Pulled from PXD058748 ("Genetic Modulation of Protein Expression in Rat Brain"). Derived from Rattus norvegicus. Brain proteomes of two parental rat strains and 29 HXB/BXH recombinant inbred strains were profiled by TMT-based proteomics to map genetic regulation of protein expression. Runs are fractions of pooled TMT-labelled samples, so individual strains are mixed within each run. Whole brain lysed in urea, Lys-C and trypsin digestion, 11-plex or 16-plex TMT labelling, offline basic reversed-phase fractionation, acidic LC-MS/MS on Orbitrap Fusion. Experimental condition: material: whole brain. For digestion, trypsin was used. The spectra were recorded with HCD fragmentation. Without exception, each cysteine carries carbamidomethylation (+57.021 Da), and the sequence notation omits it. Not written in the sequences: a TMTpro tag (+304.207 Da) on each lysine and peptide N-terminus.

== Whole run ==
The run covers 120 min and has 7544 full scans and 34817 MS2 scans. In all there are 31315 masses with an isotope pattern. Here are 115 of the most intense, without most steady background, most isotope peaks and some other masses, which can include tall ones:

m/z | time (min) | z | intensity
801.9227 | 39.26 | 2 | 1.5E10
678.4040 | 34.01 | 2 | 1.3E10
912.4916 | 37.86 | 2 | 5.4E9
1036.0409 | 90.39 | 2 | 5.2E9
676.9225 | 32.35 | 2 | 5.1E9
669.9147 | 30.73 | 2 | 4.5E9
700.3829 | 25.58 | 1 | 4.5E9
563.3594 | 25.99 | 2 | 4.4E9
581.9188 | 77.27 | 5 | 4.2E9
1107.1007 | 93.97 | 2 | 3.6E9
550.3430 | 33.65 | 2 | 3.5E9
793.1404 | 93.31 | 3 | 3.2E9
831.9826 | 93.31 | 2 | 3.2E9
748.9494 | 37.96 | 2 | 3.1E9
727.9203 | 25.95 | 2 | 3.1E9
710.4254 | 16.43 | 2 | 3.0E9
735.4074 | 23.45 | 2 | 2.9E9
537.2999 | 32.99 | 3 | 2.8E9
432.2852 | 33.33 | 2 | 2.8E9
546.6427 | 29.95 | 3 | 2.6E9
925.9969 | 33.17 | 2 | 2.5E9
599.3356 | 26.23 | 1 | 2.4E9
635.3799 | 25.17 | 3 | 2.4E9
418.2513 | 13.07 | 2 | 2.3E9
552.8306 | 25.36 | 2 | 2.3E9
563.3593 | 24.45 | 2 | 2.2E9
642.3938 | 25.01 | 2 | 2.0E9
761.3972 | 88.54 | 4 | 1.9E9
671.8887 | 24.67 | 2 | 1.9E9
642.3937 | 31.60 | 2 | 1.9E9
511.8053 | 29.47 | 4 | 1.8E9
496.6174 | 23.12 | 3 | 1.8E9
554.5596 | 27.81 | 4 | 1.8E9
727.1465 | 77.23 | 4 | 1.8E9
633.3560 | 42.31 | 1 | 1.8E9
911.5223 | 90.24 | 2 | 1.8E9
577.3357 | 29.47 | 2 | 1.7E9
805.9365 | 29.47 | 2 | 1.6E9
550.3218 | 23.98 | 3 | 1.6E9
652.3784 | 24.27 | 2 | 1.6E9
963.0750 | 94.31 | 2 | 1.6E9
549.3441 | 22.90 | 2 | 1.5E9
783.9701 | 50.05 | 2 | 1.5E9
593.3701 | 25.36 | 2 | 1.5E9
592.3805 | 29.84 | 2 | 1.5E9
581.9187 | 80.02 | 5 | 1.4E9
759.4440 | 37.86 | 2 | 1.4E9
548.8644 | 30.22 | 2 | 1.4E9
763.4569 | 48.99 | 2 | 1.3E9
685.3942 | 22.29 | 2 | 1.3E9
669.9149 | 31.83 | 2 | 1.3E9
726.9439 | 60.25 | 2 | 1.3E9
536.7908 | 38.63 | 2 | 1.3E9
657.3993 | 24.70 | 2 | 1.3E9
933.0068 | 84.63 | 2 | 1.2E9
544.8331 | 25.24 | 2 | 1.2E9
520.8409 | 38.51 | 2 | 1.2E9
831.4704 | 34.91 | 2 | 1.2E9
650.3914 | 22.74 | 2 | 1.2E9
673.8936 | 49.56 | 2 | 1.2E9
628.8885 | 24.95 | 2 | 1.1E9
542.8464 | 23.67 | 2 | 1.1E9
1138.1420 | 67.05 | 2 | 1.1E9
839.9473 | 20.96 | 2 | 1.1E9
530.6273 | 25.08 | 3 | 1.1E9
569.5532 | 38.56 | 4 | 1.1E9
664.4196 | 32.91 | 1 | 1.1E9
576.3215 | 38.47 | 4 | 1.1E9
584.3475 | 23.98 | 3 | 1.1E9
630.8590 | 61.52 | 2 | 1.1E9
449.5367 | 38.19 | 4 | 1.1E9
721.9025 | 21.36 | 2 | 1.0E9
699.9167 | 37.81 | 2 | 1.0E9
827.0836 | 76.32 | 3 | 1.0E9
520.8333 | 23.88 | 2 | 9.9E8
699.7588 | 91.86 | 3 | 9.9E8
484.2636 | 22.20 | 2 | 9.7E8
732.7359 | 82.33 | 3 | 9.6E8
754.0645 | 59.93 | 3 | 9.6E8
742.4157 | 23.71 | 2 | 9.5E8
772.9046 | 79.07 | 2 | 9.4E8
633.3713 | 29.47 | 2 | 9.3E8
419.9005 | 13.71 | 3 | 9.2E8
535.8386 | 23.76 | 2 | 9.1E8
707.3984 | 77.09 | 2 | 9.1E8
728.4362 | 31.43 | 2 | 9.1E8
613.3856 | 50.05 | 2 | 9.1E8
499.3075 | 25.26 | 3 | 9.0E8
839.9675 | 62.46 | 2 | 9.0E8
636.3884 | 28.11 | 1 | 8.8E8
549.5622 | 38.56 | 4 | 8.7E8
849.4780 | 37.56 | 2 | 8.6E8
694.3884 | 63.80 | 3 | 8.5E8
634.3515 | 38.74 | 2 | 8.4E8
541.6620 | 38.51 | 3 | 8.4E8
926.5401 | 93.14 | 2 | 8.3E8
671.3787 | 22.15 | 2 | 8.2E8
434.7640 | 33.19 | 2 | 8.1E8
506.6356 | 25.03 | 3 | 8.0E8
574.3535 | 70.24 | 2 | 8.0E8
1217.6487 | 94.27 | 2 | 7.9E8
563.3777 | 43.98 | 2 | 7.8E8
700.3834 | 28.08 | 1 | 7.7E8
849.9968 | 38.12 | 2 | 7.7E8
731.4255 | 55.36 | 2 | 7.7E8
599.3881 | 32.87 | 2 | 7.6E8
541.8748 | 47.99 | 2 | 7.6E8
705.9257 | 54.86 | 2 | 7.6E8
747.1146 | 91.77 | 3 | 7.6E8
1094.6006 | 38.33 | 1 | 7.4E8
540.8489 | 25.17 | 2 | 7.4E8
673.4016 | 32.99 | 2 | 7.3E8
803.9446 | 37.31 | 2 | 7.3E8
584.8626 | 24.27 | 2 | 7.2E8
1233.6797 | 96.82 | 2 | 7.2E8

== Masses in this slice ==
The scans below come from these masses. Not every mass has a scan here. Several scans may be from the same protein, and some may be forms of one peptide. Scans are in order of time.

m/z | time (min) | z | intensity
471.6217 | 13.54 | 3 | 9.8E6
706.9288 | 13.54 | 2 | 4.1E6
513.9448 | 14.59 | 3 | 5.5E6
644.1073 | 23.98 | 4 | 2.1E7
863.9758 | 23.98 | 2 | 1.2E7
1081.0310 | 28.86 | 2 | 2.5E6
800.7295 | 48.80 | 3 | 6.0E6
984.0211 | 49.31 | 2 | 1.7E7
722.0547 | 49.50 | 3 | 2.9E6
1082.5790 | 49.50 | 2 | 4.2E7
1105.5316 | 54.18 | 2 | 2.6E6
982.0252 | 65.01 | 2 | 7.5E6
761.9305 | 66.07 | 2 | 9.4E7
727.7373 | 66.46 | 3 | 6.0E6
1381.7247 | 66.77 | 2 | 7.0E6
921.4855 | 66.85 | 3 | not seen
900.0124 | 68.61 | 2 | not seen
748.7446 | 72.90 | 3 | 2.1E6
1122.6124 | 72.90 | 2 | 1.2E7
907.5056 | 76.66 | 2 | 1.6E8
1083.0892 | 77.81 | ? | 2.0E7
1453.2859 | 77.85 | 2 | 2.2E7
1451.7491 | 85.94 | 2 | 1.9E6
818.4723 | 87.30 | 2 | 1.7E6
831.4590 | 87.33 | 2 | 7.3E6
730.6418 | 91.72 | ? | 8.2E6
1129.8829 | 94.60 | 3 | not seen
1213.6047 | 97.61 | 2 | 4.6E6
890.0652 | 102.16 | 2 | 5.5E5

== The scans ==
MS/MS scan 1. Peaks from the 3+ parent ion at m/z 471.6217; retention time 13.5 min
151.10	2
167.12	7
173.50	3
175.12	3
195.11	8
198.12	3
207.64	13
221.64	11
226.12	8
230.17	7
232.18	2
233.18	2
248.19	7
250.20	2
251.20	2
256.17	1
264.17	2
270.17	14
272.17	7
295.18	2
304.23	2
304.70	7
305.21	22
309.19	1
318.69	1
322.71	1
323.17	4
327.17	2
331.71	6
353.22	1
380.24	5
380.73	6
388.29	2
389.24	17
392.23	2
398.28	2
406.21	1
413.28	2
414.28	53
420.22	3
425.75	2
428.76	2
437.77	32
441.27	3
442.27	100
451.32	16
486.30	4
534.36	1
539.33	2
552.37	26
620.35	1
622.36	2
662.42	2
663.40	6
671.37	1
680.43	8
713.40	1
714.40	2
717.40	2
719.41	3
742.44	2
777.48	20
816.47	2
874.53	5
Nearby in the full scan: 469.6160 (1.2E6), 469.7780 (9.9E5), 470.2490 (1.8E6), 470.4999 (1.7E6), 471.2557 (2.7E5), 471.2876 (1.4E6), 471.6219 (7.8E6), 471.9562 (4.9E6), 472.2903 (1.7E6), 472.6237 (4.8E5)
Sequences that fit:
- HPPPQTK 99%
From: DIS3-like exonuclease 2 (Dis3l2, A0A0G2K6W6)
Peak labels: 451.32 = y1; 552.37 = y2; 680.43 = y3; 777.48 = y4; 389.24 = y4++; 874.53 = y5; 437.77 = y5++; 486.30 = y6++; 442.27 = b1; 221.64 = b1++; 539.33 = b2; 270.17 = b2++; 318.69 = b3++; 534.36 = y2-H2O; 662.42 = y3-H2O; 663.40 = y3-NH3; 331.71 = y3-H2O++; 380.24 = y4-H2O++; 380.73 = y4-NH3++; 428.76 = y5-H2O++; 414.28 = a1; 167.12 = int(PP-CO); 195.11 = int(PP); 198.12 = int(PQ-CO); 226.12 = int(PQ); 323.17 = int(PPQ); 327.17 = int(PQT); 420.22 = int(PPPQ); 305.21 = whole tag

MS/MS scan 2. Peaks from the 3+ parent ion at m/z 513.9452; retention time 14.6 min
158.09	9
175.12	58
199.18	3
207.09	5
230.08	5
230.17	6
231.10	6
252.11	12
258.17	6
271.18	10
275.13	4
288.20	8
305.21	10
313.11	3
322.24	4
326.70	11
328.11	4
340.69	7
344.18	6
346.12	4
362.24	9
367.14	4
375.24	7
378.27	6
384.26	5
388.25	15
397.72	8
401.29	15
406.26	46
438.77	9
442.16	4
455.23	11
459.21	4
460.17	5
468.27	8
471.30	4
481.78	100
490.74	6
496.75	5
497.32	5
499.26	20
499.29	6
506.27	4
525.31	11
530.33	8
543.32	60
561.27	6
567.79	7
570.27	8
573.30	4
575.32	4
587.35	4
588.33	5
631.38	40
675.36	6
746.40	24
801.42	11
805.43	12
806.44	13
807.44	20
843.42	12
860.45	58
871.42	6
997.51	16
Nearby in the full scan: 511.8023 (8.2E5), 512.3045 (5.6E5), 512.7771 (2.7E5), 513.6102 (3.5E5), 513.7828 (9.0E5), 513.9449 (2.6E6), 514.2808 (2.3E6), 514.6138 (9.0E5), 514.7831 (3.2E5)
Sequences that fit:
- THHNDTELIR 99%
From: GMP synthase [glutamine-hydrolyzing] (Gmps, Q4V7C6)
Peak labels: 175.12 = y1; 288.20 = y2; 401.29 = y3; 530.33 = y4; 631.38 = y5; 746.40 = y6; 860.45 = y7; 997.51 = y8; 499.26 = y8++; 567.79 = y9++; 406.26 = b1; 543.32 = b2; 340.69 = b3++; 397.72 = b4++; 455.23 = b5++; 570.27 = b7++; 158.09 = y1-NH3; 271.18 = y2-NH3; 384.26 = y3-NH3; 843.42 = y7-NH3; 490.74 = y8-NH3++; 525.31 = b2-H2O; 496.75 = b6-H2O++; 561.27 = b7-H2O++; 378.27 = a1; 230.08 = int(ND); 231.10 = int(TE); 252.11 = int(HN); 275.13 = int(HH); 328.11 = int(DTE-H2O); 344.18 = int(TEL); 346.12 = int(DTE); 367.14 = int(HND); 459.21 = int(DTEL); 460.17 = int(NDTE); 305.21 = whole tag

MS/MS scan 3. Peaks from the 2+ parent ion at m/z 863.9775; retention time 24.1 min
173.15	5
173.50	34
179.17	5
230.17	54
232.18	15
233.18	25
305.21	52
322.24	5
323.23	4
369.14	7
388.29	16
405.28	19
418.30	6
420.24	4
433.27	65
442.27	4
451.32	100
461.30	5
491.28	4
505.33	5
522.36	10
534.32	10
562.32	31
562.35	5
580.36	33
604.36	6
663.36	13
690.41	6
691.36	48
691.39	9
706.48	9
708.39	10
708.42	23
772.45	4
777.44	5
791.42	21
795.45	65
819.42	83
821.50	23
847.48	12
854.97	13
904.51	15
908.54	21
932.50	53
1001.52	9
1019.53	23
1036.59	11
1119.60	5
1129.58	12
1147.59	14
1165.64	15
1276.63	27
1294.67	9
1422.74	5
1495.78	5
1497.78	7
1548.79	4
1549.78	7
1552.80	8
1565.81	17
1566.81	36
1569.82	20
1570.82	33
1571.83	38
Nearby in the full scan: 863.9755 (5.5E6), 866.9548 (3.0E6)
Sequences that fit:
- QEEQLSQEK 99%
From: AP-4 complex subunit epsilon (Ap4e1, A0ABK0M9P9)
Peak labels: 451.32 = y1; 580.36 = y2; 708.42 = y3; 795.45 = y4; 908.54 = y5; 1036.59 = y6; 1165.64 = y7; 1294.67 = y8; 433.27 = b1; 562.32 = b2; 691.36 = b3; 819.42 = b4; 932.50 = b5; 1019.53 = b6; 1147.59 = b7; 1276.63 = b8; 562.35 = y2-H2O; 690.41 = y3-H2O; 691.39 = y3-NH3; 777.44 = y4-H2O; 1001.52 = b6-H2O; 1129.58 = b7-H2O; 405.28 = a1; 534.32 = a2; 663.36 = a3; 791.42 = a4; 904.51 = a5; 1119.60 = a7; 854.97 = precursor-H2O++; 305.21 = whole tag

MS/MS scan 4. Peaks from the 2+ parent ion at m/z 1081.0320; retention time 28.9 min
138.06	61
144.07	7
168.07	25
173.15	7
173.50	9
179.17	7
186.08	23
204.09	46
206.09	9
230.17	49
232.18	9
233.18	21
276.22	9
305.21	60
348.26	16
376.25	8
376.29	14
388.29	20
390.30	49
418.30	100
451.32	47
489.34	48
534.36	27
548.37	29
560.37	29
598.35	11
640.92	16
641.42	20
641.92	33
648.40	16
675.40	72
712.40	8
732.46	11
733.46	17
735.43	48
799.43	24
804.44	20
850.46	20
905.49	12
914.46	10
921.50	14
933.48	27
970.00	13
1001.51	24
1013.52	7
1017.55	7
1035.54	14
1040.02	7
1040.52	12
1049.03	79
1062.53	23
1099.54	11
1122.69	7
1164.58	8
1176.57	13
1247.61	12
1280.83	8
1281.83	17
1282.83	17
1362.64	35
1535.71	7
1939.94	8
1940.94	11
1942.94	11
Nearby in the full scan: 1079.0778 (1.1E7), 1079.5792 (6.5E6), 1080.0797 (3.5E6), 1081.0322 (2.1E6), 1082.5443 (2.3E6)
Sequences that fit:
- LAADEEENADSNM[+15.9949]K 99%
From: Transferrin receptor protein 1 (Tfrc, Q99376)
Peak labels: 451.32 = y1; 598.35 = y2; 712.40 = y3; 799.43 = y4; 914.46 = y5; 1099.54 = y7; 418.30 = b1; 489.34 = b2; 560.37 = b3; 675.40 = b4; 804.44 = b5; 933.48 = b6; 1062.53 = b7; 1176.57 = b8; 1247.61 = b9; 1362.64 = b10; 534.36 = y2-CH4SO; 648.40 = y3-CH4SO; 735.43 = y4-CH4SO; 850.46 = y5-CH4SO; 921.50 = y6-CH4SO; 1035.54 = y7-CH4SO; 1164.58 = y8-CH4SO; 390.30 = a1; 905.49 = a6; 1049.03 = precursor-CH4SO++; 305.21 = whole tag

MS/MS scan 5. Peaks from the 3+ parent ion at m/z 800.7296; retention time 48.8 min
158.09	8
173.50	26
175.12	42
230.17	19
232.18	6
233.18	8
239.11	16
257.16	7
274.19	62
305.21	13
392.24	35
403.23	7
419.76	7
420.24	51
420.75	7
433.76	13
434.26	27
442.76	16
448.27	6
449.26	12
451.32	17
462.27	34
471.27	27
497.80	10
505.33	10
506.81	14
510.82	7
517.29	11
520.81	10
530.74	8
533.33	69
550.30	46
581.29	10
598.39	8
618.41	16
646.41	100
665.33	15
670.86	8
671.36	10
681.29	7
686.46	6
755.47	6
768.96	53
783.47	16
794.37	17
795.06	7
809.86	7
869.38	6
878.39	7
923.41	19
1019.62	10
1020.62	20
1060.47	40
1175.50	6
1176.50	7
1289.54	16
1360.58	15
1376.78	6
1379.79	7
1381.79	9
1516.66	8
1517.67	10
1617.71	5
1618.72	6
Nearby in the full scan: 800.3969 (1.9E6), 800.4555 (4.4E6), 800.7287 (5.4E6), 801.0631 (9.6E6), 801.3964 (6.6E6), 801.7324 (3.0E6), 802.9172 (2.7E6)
Sequences that fit:
- DLIHTGVANDHEEDFEVR 99%
From: Transportin 3 (Tnpo3, D4AAM0)
Peak labels: 175.12 = y1; 274.19 = y2; 403.23 = y3; 550.30 = y4; 665.33 = y5; 794.37 = y6; 923.41 = y7; 1060.47 = y8; 530.74 = y8++; 1175.50 = y9; 1289.54 = y10; 1360.58 = y11; 1516.66 = y13; 1617.71 = y14; 420.24 = b1; 533.33 = b2; 646.41 = b3; 783.47 = b4; 392.24 = b4++; 442.76 = b5++; 471.27 = b6++; 520.81 = b7++; 670.86 = b10++; 158.09 = y1-NH3; 257.16 = y2-NH3; 869.38 = y15-NH3++; 433.76 = b5-H2O++; 462.27 = b6-H2O++; 505.33 = a2; 618.41 = a3; 755.47 = a4; 795.06 = precursor-NH3+++; 239.11 = int(HT); 305.21 = whole tag; 671.36 = b10++ isotope; 1176.50 = y9 isotope; 1517.67 = y13 isotope; 1618.72 = y14 isotope

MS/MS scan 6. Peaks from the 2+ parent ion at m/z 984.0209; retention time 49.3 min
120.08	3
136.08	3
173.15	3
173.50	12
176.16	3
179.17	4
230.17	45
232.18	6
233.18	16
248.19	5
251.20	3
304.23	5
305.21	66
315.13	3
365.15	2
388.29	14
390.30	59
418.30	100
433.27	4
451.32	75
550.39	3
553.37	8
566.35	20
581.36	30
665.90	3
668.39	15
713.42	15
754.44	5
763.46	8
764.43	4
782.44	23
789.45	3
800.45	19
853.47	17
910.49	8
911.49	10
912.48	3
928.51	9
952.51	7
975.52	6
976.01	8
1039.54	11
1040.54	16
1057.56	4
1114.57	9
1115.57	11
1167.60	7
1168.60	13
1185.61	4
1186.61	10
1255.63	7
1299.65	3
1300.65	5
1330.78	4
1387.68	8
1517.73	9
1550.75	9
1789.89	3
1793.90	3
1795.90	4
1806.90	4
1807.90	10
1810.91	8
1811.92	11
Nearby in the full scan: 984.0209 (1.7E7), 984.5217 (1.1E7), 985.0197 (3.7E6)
Sequences that fit:
- IYSNAGEQSFDK 99%
From: Metabotropic glutamate receptor 5 (Grm5, P31424)
Peak labels: 451.32 = y1; 566.35 = y2; 713.42 = y3; 800.45 = y4; 928.51 = y5; 1114.57 = y7; 1185.61 = y8; 1299.65 = y9; 418.30 = b1; 581.36 = b2; 668.39 = b3; 782.44 = b4; 853.47 = b5; 910.49 = b6; 1039.54 = b7; 1167.60 = b8; 764.43 = b4-H2O; 390.30 = a1; 553.37 = a2; 754.44 = a4; 975.52 = precursor-NH3++; 315.13 = int(GEQ); 365.15 = int(YSN); 120.08 = imm(F); 136.08 = imm(Y); 305.21 = whole tag; 976.01 = precursor-NH3++ isotope; 1115.57 = y7 isotope

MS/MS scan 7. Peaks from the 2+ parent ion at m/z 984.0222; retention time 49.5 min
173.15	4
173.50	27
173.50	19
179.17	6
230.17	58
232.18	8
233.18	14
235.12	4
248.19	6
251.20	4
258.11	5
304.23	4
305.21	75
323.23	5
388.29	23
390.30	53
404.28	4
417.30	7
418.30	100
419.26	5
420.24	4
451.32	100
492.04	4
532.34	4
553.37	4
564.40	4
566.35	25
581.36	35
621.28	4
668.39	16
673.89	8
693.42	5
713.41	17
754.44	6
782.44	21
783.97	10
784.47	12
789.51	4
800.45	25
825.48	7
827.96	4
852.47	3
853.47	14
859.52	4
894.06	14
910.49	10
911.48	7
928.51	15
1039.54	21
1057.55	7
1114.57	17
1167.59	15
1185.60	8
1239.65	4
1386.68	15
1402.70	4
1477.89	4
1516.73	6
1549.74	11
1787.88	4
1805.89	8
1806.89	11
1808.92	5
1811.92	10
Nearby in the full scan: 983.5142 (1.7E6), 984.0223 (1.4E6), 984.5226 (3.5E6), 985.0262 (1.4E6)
Same precursor as scan 6 and at about the same time. Shared peaks include scan 6's b8, y1, y2, y3, y4, y5, y7 and y8.
Sequences that fit:
- IYSNAGEQSFDK 99%
From: Metabotropic glutamate receptor 5 (Grm5, P31424)
Peak labels: 451.32 = y1; 566.35 = y2; 713.41 = y3; 800.45 = y4; 928.51 = y5; 1057.55 = y6; 1114.57 = y7; 1185.60 = y8; 1386.68 = y10; 1549.74 = y11; 418.30 = b1; 581.36 = b2; 668.39 = b3; 782.44 = b4; 853.47 = b5; 910.49 = b6; 1039.54 = b7; 1167.59 = b8; 1516.73 = b11; 911.48 = y5-NH3; 390.30 = a1; 553.37 = a2; 754.44 = a4; 825.48 = a5; 258.11 = int(EQ); 305.21 = whole tag

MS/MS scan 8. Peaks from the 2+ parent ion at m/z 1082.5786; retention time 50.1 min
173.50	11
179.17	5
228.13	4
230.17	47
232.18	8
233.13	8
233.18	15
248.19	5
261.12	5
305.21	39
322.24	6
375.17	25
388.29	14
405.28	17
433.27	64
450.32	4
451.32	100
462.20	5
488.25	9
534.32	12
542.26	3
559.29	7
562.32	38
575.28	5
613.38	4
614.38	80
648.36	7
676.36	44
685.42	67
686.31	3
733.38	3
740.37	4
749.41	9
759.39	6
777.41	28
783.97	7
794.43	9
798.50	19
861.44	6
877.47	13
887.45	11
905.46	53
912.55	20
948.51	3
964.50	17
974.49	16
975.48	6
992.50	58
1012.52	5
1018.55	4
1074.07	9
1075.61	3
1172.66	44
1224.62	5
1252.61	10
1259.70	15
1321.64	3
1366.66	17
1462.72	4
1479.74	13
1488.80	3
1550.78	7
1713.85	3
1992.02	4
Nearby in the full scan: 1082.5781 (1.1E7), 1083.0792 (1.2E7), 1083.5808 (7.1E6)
Sequences that fit:
- QENTQSPYNLAYK 99%
From: Renin receptor (Atp6ap2, Q6AXS4)
Peak labels: 451.32 = y1; 614.38 = y2; 685.42 = y3; 798.50 = y4; 912.55 = y5; 1075.61 = y6; 1172.66 = y7; 1259.70 = y8; 1488.80 = y10; 433.27 = b1; 562.32 = b2; 676.36 = b3; 777.41 = b4; 905.46 = b5; 992.50 = b6; 1252.61 = b8; 1366.66 = b9; 1479.74 = b10; 1550.78 = b11; 1713.85 = b12; 759.39 = b4-H2O; 887.45 = b5-H2O; 974.49 = b6-H2O; 975.48 = b6-NH3; 1462.72 = b10-NH3; 405.28 = a1; 534.32 = a2; 648.36 = a3; 749.41 = a4; 877.47 = a5; 964.50 = a6; 1224.62 = a8; 1074.07 = precursor-NH3++; 228.13 = int(NL); 233.13 = int(PY-CO); 261.12 = int(PY); 375.17 = int(PYN); 462.20 = int(SPYN); 488.25 = int(PYNL); 559.29 = int(PYNLA); 305.21 = whole tag

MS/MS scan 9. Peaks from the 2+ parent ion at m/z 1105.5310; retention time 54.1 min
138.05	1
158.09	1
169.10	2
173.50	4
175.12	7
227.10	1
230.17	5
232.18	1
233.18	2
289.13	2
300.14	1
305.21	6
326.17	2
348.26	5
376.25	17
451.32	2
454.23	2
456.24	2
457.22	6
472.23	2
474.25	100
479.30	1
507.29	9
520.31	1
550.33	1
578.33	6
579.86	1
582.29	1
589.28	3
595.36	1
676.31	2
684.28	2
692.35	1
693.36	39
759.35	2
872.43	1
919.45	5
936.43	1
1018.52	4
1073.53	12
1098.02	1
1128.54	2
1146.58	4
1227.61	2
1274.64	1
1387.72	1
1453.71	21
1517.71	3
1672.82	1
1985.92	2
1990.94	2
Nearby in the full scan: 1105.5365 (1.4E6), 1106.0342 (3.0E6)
Sequences that fit:
- AMADPEVQQIM[+15.9949]SDPAMR 99%
From: Stress-induced-phosphoprotein 1 (Stip1, O35814)
Peak labels: 175.12 = y1; 474.25 = y4; 589.28 = y5; 676.31 = y6; 936.43 = y8; 1517.71 = y13; 376.25 = b1; 507.29 = b2; 578.33 = b3; 693.36 = b4; 919.45 = b6; 1018.52 = b7; 1146.58 = b8; 1274.64 = b9; 1387.72 = b10; 158.09 = y1-NH3; 289.13 = y2-NH3; 456.24 = y4-H2O; 457.22 = y4-NH3; 759.35 = y7-CH4SO; 872.43 = y8-CH4SO; 1128.54 = y10-CH4SO; 1227.61 = y11-CH4SO; 1453.71 = y13-CH4SO; 1672.82 = b13-CH4SO; 348.26 = a1; 479.30 = a2; 550.33 = a3; 1073.53 = precursor-CH4SO++; 169.10 = int(PA); 227.10 = int(PE); 300.14 = int(PAM); 326.17 = int(PEV); 454.23 = int(PEVQ); 582.29 = int(PEVQQ); 305.21 = whole tag

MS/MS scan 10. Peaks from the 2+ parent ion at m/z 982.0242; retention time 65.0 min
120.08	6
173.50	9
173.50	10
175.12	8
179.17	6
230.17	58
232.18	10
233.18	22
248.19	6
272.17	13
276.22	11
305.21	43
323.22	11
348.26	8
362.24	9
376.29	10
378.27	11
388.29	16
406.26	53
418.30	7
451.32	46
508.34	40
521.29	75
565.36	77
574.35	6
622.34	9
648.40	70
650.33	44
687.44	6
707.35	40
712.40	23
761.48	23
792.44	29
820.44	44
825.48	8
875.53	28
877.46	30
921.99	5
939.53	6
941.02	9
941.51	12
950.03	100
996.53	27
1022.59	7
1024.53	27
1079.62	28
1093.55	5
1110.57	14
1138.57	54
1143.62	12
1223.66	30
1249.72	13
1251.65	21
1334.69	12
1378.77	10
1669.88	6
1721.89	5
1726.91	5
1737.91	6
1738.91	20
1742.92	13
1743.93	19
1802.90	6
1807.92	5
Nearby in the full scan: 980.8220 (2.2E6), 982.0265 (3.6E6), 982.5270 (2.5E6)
Sequences that fit:
- TDEGLGFNIM[+15.9949]GGK 99%
From: Protein lin-7 homolog B (Lin7b, Q9Z252)
Peak labels: 451.32 = y1; 508.34 = y2; 565.36 = y3; 712.40 = y4; 825.48 = y5; 939.53 = y6; 1143.62 = y8; 406.26 = b1; 521.29 = b2; 650.33 = b3; 707.35 = b4; 820.44 = b5; 877.46 = b6; 1024.53 = b7; 1138.57 = b8; 1251.65 = b9; 648.40 = y4-CH4SO; 761.48 = y5-CH4SO; 875.53 = y6-CH4SO; 1022.59 = y7-CH4SO; 1079.62 = y8-CH4SO; 1249.72 = y10-CH4SO; 1378.77 = y11-CH4SO; 1334.69 = b10-CH4SO; 378.27 = a1; 622.34 = a3; 792.44 = a5; 996.53 = a7; 1110.57 = a8; 1223.66 = a9; 950.03 = precursor-CH4SO++; 120.08 = imm(F); 305.21 = whole tag

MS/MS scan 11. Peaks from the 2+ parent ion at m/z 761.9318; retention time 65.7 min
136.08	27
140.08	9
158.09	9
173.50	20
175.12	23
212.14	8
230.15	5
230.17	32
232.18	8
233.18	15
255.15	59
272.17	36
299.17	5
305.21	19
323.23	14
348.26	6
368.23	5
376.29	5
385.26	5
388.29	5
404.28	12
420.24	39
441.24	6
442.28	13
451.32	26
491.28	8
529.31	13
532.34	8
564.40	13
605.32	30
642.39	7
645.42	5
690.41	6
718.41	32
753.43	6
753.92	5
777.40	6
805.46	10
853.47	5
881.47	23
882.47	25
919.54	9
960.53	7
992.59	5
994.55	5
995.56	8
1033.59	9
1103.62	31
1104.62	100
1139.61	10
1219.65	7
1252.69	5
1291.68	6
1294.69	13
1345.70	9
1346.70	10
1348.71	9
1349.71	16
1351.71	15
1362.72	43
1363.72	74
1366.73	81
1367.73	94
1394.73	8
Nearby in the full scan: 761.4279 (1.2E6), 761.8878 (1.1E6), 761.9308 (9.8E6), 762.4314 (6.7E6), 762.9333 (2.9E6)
Sequences that fit:
- DANLYISGLPR 99%
From: ELAV-like protein 1 (Elavl1, B5DF91)
Peak labels: 175.12 = y1; 272.17 = y2; 385.26 = y3; 442.28 = y4; 529.31 = y5; 642.39 = y6; 805.46 = y7; 1103.62 = y10; 420.24 = b1; 491.28 = b2; 605.32 = b3; 718.41 = b4; 881.47 = b5; 994.55 = b6; 158.09 = y1-NH3; 255.15 = y2-NH3; 368.23 = y3-NH3; 690.41 = a4; 853.47 = a5; 299.17 = int(ANL); 136.08 = imm(Y); 305.21 = whole tag; 882.47 = b5 isotope

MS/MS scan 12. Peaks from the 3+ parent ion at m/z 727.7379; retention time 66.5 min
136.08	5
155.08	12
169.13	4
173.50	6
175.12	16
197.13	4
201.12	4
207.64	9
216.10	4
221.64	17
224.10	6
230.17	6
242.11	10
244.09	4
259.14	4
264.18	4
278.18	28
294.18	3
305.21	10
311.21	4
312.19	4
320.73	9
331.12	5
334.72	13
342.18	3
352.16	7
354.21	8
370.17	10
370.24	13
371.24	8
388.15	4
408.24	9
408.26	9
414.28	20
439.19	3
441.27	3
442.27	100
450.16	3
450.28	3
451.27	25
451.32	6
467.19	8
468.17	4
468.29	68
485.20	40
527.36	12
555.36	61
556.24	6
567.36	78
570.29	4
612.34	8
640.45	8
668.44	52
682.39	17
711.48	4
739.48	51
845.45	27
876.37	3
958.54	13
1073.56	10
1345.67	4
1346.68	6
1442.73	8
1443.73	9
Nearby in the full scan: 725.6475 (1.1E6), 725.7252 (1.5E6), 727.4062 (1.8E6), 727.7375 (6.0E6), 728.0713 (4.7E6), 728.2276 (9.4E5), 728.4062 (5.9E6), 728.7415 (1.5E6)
Sequences that fit:
- HLLAPGSQDIYDVPPVR 99%
From: Breast cancer anti-estrogen resistance protein 1 (Bcar1, Q63767)
Peak labels: 175.12 = y1; 371.24 = y3; 468.29 = y4; 567.36 = y5; 682.39 = y6; 845.45 = y7; 958.54 = y8; 1073.56 = y9; 1345.67 = y12; 1442.73 = y13; 442.27 = b1; 221.64 = b1++; 555.36 = b2; 278.18 = b2++; 668.44 = b3; 334.72 = b3++; 739.48 = b4; 370.24 = b4++; 612.34 = b9++; 354.21 = y3-NH3; 450.28 = y4-H2O; 451.27 = y4-NH3; 414.28 = a1; 527.36 = a2; 640.45 = a3; 711.48 = a4; 155.08 = int(PG); 169.13 = int(VP-CO); 197.13 = int(VP); 216.10 = int(SQ); 224.10 = int(PGS-H2O); 242.11 = int(PGS); 244.09 = int(QD); 294.18 = int(VPP); 331.12 = int(SQD); 370.17 = int(PGSQ); 388.15 = int(GSQD); 485.20 = int(PGSQD); 136.08 = imm(Y); 305.21 = whole tag; 1346.68 = y12 isotope; 1443.73 = y13 isotope

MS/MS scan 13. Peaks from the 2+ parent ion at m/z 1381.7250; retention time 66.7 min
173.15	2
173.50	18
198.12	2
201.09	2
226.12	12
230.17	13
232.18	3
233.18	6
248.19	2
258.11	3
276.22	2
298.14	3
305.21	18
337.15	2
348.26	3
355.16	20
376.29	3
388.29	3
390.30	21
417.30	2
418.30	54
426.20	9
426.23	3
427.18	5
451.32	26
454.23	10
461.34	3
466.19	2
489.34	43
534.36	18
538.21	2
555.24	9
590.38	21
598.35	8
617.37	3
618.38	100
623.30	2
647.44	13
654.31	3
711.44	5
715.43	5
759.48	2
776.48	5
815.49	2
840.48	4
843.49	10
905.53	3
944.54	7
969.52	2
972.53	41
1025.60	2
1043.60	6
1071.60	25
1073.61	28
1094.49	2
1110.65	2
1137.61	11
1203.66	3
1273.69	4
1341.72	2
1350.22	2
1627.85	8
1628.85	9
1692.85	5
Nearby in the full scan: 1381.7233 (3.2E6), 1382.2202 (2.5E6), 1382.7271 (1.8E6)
Sequences that fit:
- LAEPQEVPQEAEPAEELM[+15.9949]K 99%
From: A-kinase anchor protein 12 (Akap12, Q5QD51)
Peak labels: 451.32 = y1; 598.35 = y2; 711.44 = y3; 840.48 = y4; 969.52 = y5; 1137.61 = y7; 418.30 = b1; 489.34 = b2; 618.38 = b3; 715.43 = b4; 843.49 = b5; 972.53 = b6; 1071.60 = b7; 534.36 = y2-CH4SO; 647.44 = y3-CH4SO; 776.48 = y4-CH4SO; 905.53 = y5-CH4SO; 1073.61 = y7-CH4SO; 1273.69 = y9-CH4SO; 1627.85 = y12-CH4SO; 390.30 = a1; 461.34 = a2; 590.38 = a3; 815.49 = a5; 944.54 = a6; 1043.60 = a7; 198.12 = int(PQ-CO); 201.09 = int(AE); 226.12 = int(PQ); 258.11 = int(QE); 298.14 = int(AEP); 337.15 = int(EPQ-H2O); 355.16 = int(EPQ); 426.20 = int(AEPQ); 427.18 = int(EAEP); 454.23 = int(PQEV); 555.24 = int(PQEAE); 305.21 = whole tag; 1628.85 = y12-CH4SO isotope

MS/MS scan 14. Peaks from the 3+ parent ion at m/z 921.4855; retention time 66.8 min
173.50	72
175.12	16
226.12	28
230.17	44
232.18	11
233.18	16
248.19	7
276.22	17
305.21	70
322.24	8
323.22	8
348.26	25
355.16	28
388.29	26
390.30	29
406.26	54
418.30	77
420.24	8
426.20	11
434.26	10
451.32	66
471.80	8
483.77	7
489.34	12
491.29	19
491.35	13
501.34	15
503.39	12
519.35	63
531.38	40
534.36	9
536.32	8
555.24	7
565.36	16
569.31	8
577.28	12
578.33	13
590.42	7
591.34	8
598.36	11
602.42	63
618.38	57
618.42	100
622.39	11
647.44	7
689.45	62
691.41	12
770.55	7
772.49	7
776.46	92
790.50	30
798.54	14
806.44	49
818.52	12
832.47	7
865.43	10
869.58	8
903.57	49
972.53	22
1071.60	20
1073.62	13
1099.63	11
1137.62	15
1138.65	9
Same neutral mass as scan 13, in a different charge state and at about the same time. The peaks in common include that scan's b1, b2, b3, b6, b7, y1, y2 and y7.
Sequences that fit:
- LAEPQEVPQEAEPAEELM[+15.9949]K 90%
From: A-kinase anchor protein 12 (Akap12, Q5QD51)
Peak labels: 451.32 = y1; 598.36 = y2; 1137.62 = y7; 569.31 = y7++; 418.30 = b1; 489.34 = b2; 618.38 = b3; 972.53 = b6; 1071.60 = b7; 534.36 = y2-CH4SO; 647.44 = y3-CH4SO; 1073.62 = y7-CH4SO; 390.30 = a1; 305.21 = whole tag

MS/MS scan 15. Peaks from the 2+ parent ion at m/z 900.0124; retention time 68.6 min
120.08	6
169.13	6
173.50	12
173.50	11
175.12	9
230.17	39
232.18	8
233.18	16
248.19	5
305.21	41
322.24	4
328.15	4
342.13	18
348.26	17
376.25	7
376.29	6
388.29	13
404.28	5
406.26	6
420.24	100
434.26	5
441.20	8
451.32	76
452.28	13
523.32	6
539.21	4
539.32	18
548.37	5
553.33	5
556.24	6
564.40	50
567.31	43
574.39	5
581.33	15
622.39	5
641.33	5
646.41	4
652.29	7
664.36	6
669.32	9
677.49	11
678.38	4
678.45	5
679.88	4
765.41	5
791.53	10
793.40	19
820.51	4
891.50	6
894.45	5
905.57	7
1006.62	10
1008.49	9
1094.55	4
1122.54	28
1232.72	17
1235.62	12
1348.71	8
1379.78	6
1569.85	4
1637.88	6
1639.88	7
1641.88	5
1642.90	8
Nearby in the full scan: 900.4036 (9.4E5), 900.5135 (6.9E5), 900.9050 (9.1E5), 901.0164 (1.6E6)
Sequences that fit:
- DFPETNNILK 99%
From: GMP synthase [glutamine-hydrolyzing] (Gmps, Q4V7C6)
Peak labels: 451.32 = y1; 564.40 = y2; 677.49 = y3; 791.53 = y4; 905.57 = y5; 1006.62 = y6; 1232.72 = y8; 1379.78 = y9; 420.24 = b1; 567.31 = b2; 664.36 = b3; 793.40 = b4; 894.45 = b5; 1008.49 = b6; 1122.54 = b7; 1235.62 = b8; 1348.71 = b9; 539.32 = a2; 765.41 = a4; 1094.55 = a7; 891.50 = precursor-NH3++; 328.15 = int(PET); 556.24 = int(PETNN); 669.32 = int(PETNNI); 120.08 = imm(F); 305.21 = whole tag

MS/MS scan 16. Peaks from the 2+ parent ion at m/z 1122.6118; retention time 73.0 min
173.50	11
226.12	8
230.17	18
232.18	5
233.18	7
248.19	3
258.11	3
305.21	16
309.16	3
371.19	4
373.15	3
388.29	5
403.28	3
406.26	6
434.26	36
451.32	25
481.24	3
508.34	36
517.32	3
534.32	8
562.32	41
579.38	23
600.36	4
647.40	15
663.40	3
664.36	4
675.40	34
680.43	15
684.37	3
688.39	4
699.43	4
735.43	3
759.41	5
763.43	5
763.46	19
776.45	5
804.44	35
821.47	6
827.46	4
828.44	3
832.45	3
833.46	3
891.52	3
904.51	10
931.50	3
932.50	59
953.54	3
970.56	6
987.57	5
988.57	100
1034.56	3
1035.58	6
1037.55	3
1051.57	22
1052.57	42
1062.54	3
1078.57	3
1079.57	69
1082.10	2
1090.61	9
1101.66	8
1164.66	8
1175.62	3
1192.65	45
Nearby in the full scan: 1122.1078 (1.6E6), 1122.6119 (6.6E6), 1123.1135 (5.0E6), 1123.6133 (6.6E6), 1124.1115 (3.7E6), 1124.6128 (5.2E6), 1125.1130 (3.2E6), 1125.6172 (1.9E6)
Sequences that fit:
- EQIEQFIPQM[+15.9949]TAGK 99%
From: Long-chain specific acyl-CoA dehydrogenase, mitochondrial (Acadl, P15650)
Peak labels: 451.32 = y1; 508.34 = y2; 579.38 = y3; 680.43 = y4; 827.46 = y5; 1052.57 = y7; 434.26 = b1; 562.32 = b2; 675.40 = b3; 804.44 = b4; 932.50 = b5; 1079.57 = b6; 1192.65 = b7; 663.40 = y4-NH3; 763.46 = y5-CH4SO; 891.52 = y6-CH4SO; 988.57 = y7-CH4SO; 1034.56 = y7-H2O; 1101.66 = y8-CH4SO; 1062.54 = b6-NH3; 1175.62 = b7-NH3; 406.26 = a1; 534.32 = a2; 647.40 = a3; 776.45 = a4; 904.51 = a5; 1051.57 = a6; 1164.66 = a7; 1090.61 = precursor-CH4SO++; 226.12 = int(PQ); 258.11 = int(EQ); 371.19 = int(QIE); 373.15 = int(PQM[+15.9949]); 305.21 = whole tag

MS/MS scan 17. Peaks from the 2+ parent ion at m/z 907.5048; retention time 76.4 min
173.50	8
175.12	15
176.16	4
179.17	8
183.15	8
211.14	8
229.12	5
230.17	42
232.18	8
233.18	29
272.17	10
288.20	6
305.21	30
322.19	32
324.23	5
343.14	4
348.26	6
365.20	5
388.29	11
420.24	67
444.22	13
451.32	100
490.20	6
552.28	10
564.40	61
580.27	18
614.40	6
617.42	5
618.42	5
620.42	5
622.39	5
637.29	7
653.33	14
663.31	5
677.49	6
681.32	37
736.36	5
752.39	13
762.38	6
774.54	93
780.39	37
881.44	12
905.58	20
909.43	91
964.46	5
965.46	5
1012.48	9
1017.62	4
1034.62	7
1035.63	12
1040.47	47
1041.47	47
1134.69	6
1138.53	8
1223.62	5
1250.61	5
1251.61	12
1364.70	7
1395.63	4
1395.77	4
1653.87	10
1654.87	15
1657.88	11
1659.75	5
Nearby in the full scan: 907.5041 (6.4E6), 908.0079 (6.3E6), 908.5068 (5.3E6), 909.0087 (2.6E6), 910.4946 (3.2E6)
Sequences that fit:
- DCTVEMPILK 99%
From: C-terminal-binding protein 1 (Ctbp1, Q9Z2F5) (or a close relative)
Peak labels: 451.32 = y1; 564.40 = y2; 677.49 = y3; 774.54 = y4; 905.58 = y5; 1034.62 = y6; 420.24 = b1; 580.27 = b2; 681.32 = b3; 780.39 = b4; 909.43 = b5; 1040.47 = b6; 1250.61 = b8; 663.31 = b3-H2O; 762.38 = b4-H2O; 552.28 = a2; 653.33 = a3; 752.39 = a4; 881.44 = a5; 1012.48 = a6; 183.15 = int(PI-CO); 211.14 = int(PI); 229.12 = int(VE); 324.23 = int(PIL); 490.20 = int(CTVE); 305.21 = whole tag; 1041.47 = b6 isotope

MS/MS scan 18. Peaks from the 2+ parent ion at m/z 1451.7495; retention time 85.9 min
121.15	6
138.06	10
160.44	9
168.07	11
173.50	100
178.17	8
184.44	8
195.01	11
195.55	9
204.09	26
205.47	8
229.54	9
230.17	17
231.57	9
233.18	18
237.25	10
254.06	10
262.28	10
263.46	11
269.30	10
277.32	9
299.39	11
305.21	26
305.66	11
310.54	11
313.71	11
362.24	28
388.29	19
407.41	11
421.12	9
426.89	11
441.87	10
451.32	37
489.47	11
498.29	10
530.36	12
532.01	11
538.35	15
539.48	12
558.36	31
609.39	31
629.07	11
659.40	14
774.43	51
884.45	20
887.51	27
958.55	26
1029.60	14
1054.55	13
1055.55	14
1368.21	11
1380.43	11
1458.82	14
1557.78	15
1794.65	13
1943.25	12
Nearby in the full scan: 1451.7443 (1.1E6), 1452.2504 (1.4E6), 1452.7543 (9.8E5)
Sequences that fit:
- GPVTDLAYSHDGAFLAVCDASK 99%
From: WD repeat-containing protein 1 (Wdr1, Q5RKI0)
Peak labels: 451.32 = y1; 538.35 = y2; 609.39 = y3; 884.45 = y5; 1054.55 = y7; 1557.78 = y12; 362.24 = b1; 558.36 = b3; 659.40 = b4; 774.43 = b5; 887.51 = b6; 958.55 = b7; 530.36 = a3; 305.21 = whole tag; 1055.55 = y7 isotope

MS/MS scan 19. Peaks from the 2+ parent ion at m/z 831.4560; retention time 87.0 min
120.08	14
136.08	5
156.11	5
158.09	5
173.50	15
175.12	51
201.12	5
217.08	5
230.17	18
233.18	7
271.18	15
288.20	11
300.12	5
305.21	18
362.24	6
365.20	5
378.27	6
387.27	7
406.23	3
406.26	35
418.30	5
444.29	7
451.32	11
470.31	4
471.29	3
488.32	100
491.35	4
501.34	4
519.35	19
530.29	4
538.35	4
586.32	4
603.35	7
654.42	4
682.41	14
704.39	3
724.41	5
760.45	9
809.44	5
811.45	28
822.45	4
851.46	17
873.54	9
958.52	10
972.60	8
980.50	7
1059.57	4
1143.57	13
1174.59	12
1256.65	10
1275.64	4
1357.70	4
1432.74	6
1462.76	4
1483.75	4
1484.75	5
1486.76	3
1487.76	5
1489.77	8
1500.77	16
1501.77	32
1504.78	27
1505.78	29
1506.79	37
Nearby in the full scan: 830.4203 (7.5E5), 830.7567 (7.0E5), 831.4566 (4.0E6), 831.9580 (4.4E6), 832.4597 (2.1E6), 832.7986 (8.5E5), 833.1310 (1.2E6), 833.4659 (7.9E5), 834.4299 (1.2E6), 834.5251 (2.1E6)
Sequences that fit:
- TIYEFTDTVIR 99%
From: [Pyruvate dehydrogenase (acetyl-transferring)] kinase isozyme 1, mitochondrial (Pdk1, Q63065)
Peak labels: 175.12 = y1; 288.20 = y2; 387.27 = y3; 488.32 = y4; 603.35 = y5; 704.39 = y6; 851.46 = y7; 980.50 = y8; 1143.57 = y9; 1256.65 = y10; 406.26 = b1; 519.35 = b2; 682.41 = b3; 811.45 = b4; 958.52 = b5; 1059.57 = b6; 1174.59 = b7; 1275.64 = b8; 158.09 = y1-NH3; 271.18 = y2-NH3; 470.31 = y4-H2O; 471.29 = y4-NH3; 586.32 = y5-NH3; 501.34 = b2-H2O; 378.27 = a1; 491.35 = a2; 654.42 = a3; 822.45 = precursor-H2O++; 201.12 = int(TV); 217.08 = int(TD); 120.08 = imm(F); 136.08 = imm(Y); 305.21 = whole tag

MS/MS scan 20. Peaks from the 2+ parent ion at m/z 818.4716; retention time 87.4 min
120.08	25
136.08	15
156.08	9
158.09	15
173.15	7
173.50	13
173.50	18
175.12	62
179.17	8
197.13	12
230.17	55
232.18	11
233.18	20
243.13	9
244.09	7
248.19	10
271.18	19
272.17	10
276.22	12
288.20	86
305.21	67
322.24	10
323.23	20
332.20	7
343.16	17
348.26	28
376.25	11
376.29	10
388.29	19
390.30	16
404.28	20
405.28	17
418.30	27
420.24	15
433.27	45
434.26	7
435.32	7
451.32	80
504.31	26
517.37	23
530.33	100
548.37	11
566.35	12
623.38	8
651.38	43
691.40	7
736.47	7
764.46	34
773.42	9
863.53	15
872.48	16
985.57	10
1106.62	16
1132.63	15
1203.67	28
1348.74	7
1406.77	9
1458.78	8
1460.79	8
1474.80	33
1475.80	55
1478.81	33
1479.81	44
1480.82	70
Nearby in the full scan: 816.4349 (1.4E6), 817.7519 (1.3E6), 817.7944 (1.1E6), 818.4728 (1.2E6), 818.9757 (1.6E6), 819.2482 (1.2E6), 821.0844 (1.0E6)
Sequences that fit:
- QAFIVQDLEIR 99%
From: Autophagy related 2B (Atg2b, F1MAF8)
Peak labels: 175.12 = y1; 288.20 = y2; 530.33 = y4; 773.42 = y6; 872.48 = y7; 985.57 = y8; 1132.63 = y9; 1203.67 = y10; 433.27 = b1; 504.31 = b2; 651.38 = b3; 764.46 = b4; 863.53 = b5; 1106.62 = b7; 1348.74 = b9; 158.09 = y1-NH3; 271.18 = y2-NH3; 405.28 = a1; 623.38 = a3; 736.47 = a4; 332.20 = int(AFI); 343.16 = int(VQD); 120.08 = imm(F); 305.21 = whole tag

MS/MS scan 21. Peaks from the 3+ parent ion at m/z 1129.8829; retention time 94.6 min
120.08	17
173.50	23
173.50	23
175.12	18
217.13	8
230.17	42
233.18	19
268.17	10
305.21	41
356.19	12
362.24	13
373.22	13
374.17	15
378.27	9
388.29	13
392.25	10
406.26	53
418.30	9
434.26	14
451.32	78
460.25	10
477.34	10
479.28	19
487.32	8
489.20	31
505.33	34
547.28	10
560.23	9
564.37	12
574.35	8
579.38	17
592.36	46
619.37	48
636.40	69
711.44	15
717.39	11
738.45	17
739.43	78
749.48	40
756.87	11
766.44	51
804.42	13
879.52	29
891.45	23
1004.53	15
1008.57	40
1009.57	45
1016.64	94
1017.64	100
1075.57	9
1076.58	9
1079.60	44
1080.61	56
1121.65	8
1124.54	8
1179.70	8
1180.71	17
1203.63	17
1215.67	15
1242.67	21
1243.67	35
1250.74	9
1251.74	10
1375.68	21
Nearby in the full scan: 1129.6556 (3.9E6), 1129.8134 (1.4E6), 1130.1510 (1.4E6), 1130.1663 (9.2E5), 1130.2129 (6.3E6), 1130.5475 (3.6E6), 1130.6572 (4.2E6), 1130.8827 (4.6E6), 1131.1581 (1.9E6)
Sequences that fit:
- SSLFPFEDAFLDDSHGDQALSSGLSSPTR 99%
From: Cytoplasmic polyadenylation element binding protein 3 (Cpeb3, D4AD99)
Peak labels: 175.12 = y1; 373.22 = y3; 460.25 = y4; 547.28 = y5; 717.39 = y7; 804.42 = y8; 891.45 = y9; 1004.53 = y10; 1075.57 = y11; 1203.63 = y12; 1375.68 = y14; 756.87 = y15++; 392.25 = b1; 479.28 = b2; 592.36 = b3; 739.43 = b4; 356.19 = y3-NH3; 574.35 = b3-H2O; 564.37 = a3; 711.44 = a4; 374.17 = int(PFE); 489.20 = int(PFED); 560.23 = int(PFEDA); 120.08 = imm(F); 305.21 = whole tag; 1076.58 = y11 isotope
Likely interfering peptide: TVNFLEAYPGILGQK, 2+, precursor 1129.65. Ions: 451.32 = y1; 505.33 = b2; 579.38 = y2; 619.37 = b3; 636.40 = y3; 749.48 = y4; 766.44 = b4; 879.52 = b5; 1008.57 = b6; 1016.64 = y7; 1079.60 = b7; 1179.70 = y8; 1242.67 = b8; 1250.74 = y9

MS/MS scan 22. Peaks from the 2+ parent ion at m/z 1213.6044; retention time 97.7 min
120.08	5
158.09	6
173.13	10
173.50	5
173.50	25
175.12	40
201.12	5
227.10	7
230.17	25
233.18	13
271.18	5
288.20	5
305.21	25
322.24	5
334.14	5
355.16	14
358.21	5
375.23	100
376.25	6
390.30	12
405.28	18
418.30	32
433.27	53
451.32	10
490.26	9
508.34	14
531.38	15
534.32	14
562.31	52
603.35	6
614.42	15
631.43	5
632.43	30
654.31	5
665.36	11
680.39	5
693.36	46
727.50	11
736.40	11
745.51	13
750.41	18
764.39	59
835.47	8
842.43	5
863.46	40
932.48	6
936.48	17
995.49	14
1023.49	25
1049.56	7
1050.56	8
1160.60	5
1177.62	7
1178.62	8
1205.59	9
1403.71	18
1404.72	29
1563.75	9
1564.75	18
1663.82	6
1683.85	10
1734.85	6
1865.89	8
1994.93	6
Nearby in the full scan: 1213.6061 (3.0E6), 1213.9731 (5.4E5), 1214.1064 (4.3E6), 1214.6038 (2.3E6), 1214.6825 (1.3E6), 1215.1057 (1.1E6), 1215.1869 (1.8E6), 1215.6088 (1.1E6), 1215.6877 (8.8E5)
Sequences that fit:
- QEMAVCPEQLGEFLDSLR 99%
From: N-terminal EF-hand calcium-binding protein 2 (Necab2, F1LQY6)
Peak labels: 175.12 = y1; 288.20 = y2; 375.23 = y3; 490.26 = y4; 603.35 = y5; 750.41 = y6; 936.48 = y8; 1049.56 = y9; 1177.62 = y10; 1403.71 = y12; 1563.75 = y13; 433.27 = b1; 562.31 = b2; 693.36 = b3; 764.39 = b4; 863.46 = b5; 1023.49 = b6; 158.09 = y1-NH3; 271.18 = y2-NH3; 358.21 = y3-NH3; 1160.60 = y10-NH3; 405.28 = a1; 534.32 = a2; 665.36 = a3; 736.40 = a4; 835.47 = a5; 995.49 = a6; 173.13 = int(SL-CO); 201.12 = int(SL); 227.10 = int(PE); 334.14 = int(GEF); 355.16 = int(PEQ); 654.31 = int(PEQLGE); 120.08 = imm(F); 305.21 = whole tag; 1050.56 = y9 isotope; 1178.62 = y10 isotope; 1404.72 = y12 isotope

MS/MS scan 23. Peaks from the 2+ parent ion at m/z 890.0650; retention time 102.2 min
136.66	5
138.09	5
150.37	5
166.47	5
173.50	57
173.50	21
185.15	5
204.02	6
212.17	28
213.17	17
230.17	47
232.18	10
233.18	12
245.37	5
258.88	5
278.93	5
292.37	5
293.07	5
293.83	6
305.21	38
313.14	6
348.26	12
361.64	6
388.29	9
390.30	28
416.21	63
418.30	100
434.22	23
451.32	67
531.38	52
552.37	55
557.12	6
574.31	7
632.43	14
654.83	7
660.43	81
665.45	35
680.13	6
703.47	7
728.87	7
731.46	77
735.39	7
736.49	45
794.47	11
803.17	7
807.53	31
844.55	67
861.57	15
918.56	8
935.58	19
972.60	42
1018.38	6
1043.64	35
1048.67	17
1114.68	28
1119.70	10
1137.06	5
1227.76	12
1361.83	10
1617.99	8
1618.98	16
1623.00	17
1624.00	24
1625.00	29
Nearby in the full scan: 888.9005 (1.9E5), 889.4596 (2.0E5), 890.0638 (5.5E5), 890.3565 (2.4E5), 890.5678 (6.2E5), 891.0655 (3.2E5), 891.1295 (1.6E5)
Sequences that fit:
- LLEALQAALTK 99%
From: Paladin (Pald1, D3ZCT5)
Peak labels: 451.32 = y1; 552.37 = y2; 665.45 = y3; 736.49 = y4; 807.53 = y5; 935.58 = y6; 1048.67 = y7; 1119.70 = y8; 1361.83 = y10; 418.30 = b1; 531.38 = b2; 660.43 = b3; 731.46 = b4; 844.55 = b5; 972.60 = b6; 1043.64 = b7; 1114.68 = b8; 1227.76 = b9; 918.56 = y6-NH3; 390.30 = a1; 632.43 = a3; 703.47 = a4; 305.21 = whole tag

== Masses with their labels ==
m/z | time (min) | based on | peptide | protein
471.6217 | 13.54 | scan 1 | HPPPQTK | Dis3l2
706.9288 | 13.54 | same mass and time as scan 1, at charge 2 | HPPPQTK | Dis3l2
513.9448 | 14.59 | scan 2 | THHNDTELIR | Gmps
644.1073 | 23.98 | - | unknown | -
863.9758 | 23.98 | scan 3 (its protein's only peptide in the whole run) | QEEQLSQEK | Ap4e1 (rests on one peptide)
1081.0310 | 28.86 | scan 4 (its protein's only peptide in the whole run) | LAADEEENADSNM[+15.9949]K | Tfrc (rests on one peptide)
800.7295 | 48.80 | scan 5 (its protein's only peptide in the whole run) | DLIHTGVANDHEEDFEVR | Tnpo3 (rests on one peptide)
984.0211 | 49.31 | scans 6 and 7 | IYSNAGEQSFDK | Grm5
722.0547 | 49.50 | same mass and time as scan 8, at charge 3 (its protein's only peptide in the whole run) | QENTQSPYNLAYK | Atp6ap2 (rests on one peptide)
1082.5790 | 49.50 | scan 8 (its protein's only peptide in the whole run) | QENTQSPYNLAYK | Atp6ap2 (rests on one peptide)
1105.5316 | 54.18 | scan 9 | AMADPEVQQIM[+15.9949]SDPAMR | Stip1
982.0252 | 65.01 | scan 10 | TDEGLGFNIM[+15.9949]GGK | Lin7b
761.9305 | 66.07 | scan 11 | DANLYISGLPR | Elavl1
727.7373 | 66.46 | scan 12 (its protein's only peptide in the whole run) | HLLAPGSQDIYDVPPVR | Bcar1 (rests on one peptide)
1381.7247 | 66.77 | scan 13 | LAEPQEVPQEAEPAEELM[+15.9949]K | Akap12
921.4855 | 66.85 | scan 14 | LAEPQEVPQEAEPAEELM[+15.9949]K | Akap12
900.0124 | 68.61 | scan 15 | DFPETNNILK | Gmps
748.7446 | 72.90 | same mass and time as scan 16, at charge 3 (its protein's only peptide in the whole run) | EQIEQFIPQM[+15.9949]TAGK | Acadl (rests on one peptide)
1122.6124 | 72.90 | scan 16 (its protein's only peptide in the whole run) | EQIEQFIPQM[+15.9949]TAGK | Acadl (rests on one peptide)
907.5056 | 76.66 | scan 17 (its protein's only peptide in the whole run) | DCTVEMPILK | Ctbp1 (or a close relative) (rests on one peptide)
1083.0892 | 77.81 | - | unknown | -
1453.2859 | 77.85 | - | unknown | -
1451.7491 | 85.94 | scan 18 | GPVTDLAYSHDGAFLAVCDASK | Wdr1
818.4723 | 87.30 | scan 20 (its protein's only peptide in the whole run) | QAFIVQDLEIR | Atg2b (rests on one peptide)
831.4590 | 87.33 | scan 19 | TIYEFTDTVIR | Pdk1
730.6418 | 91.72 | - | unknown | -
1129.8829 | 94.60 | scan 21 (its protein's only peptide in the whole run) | SSLFPFEDAFLDDSHGDQALSSGLSSPTR | Cpeb3 (rests on one peptide)
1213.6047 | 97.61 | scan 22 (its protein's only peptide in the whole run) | QEMAVCPEQLGEFLDSLR | Necab2 (rests on one peptide)
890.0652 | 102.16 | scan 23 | LLEALQAALTK | Pald1

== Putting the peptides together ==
- Scans 2 and 15: 2 peptides of GMP synthase [glutamine-hydrolyzing] (Gmps, Q4V7C6). These scans cover residues 390-399 and 458-467 of its 693 residues.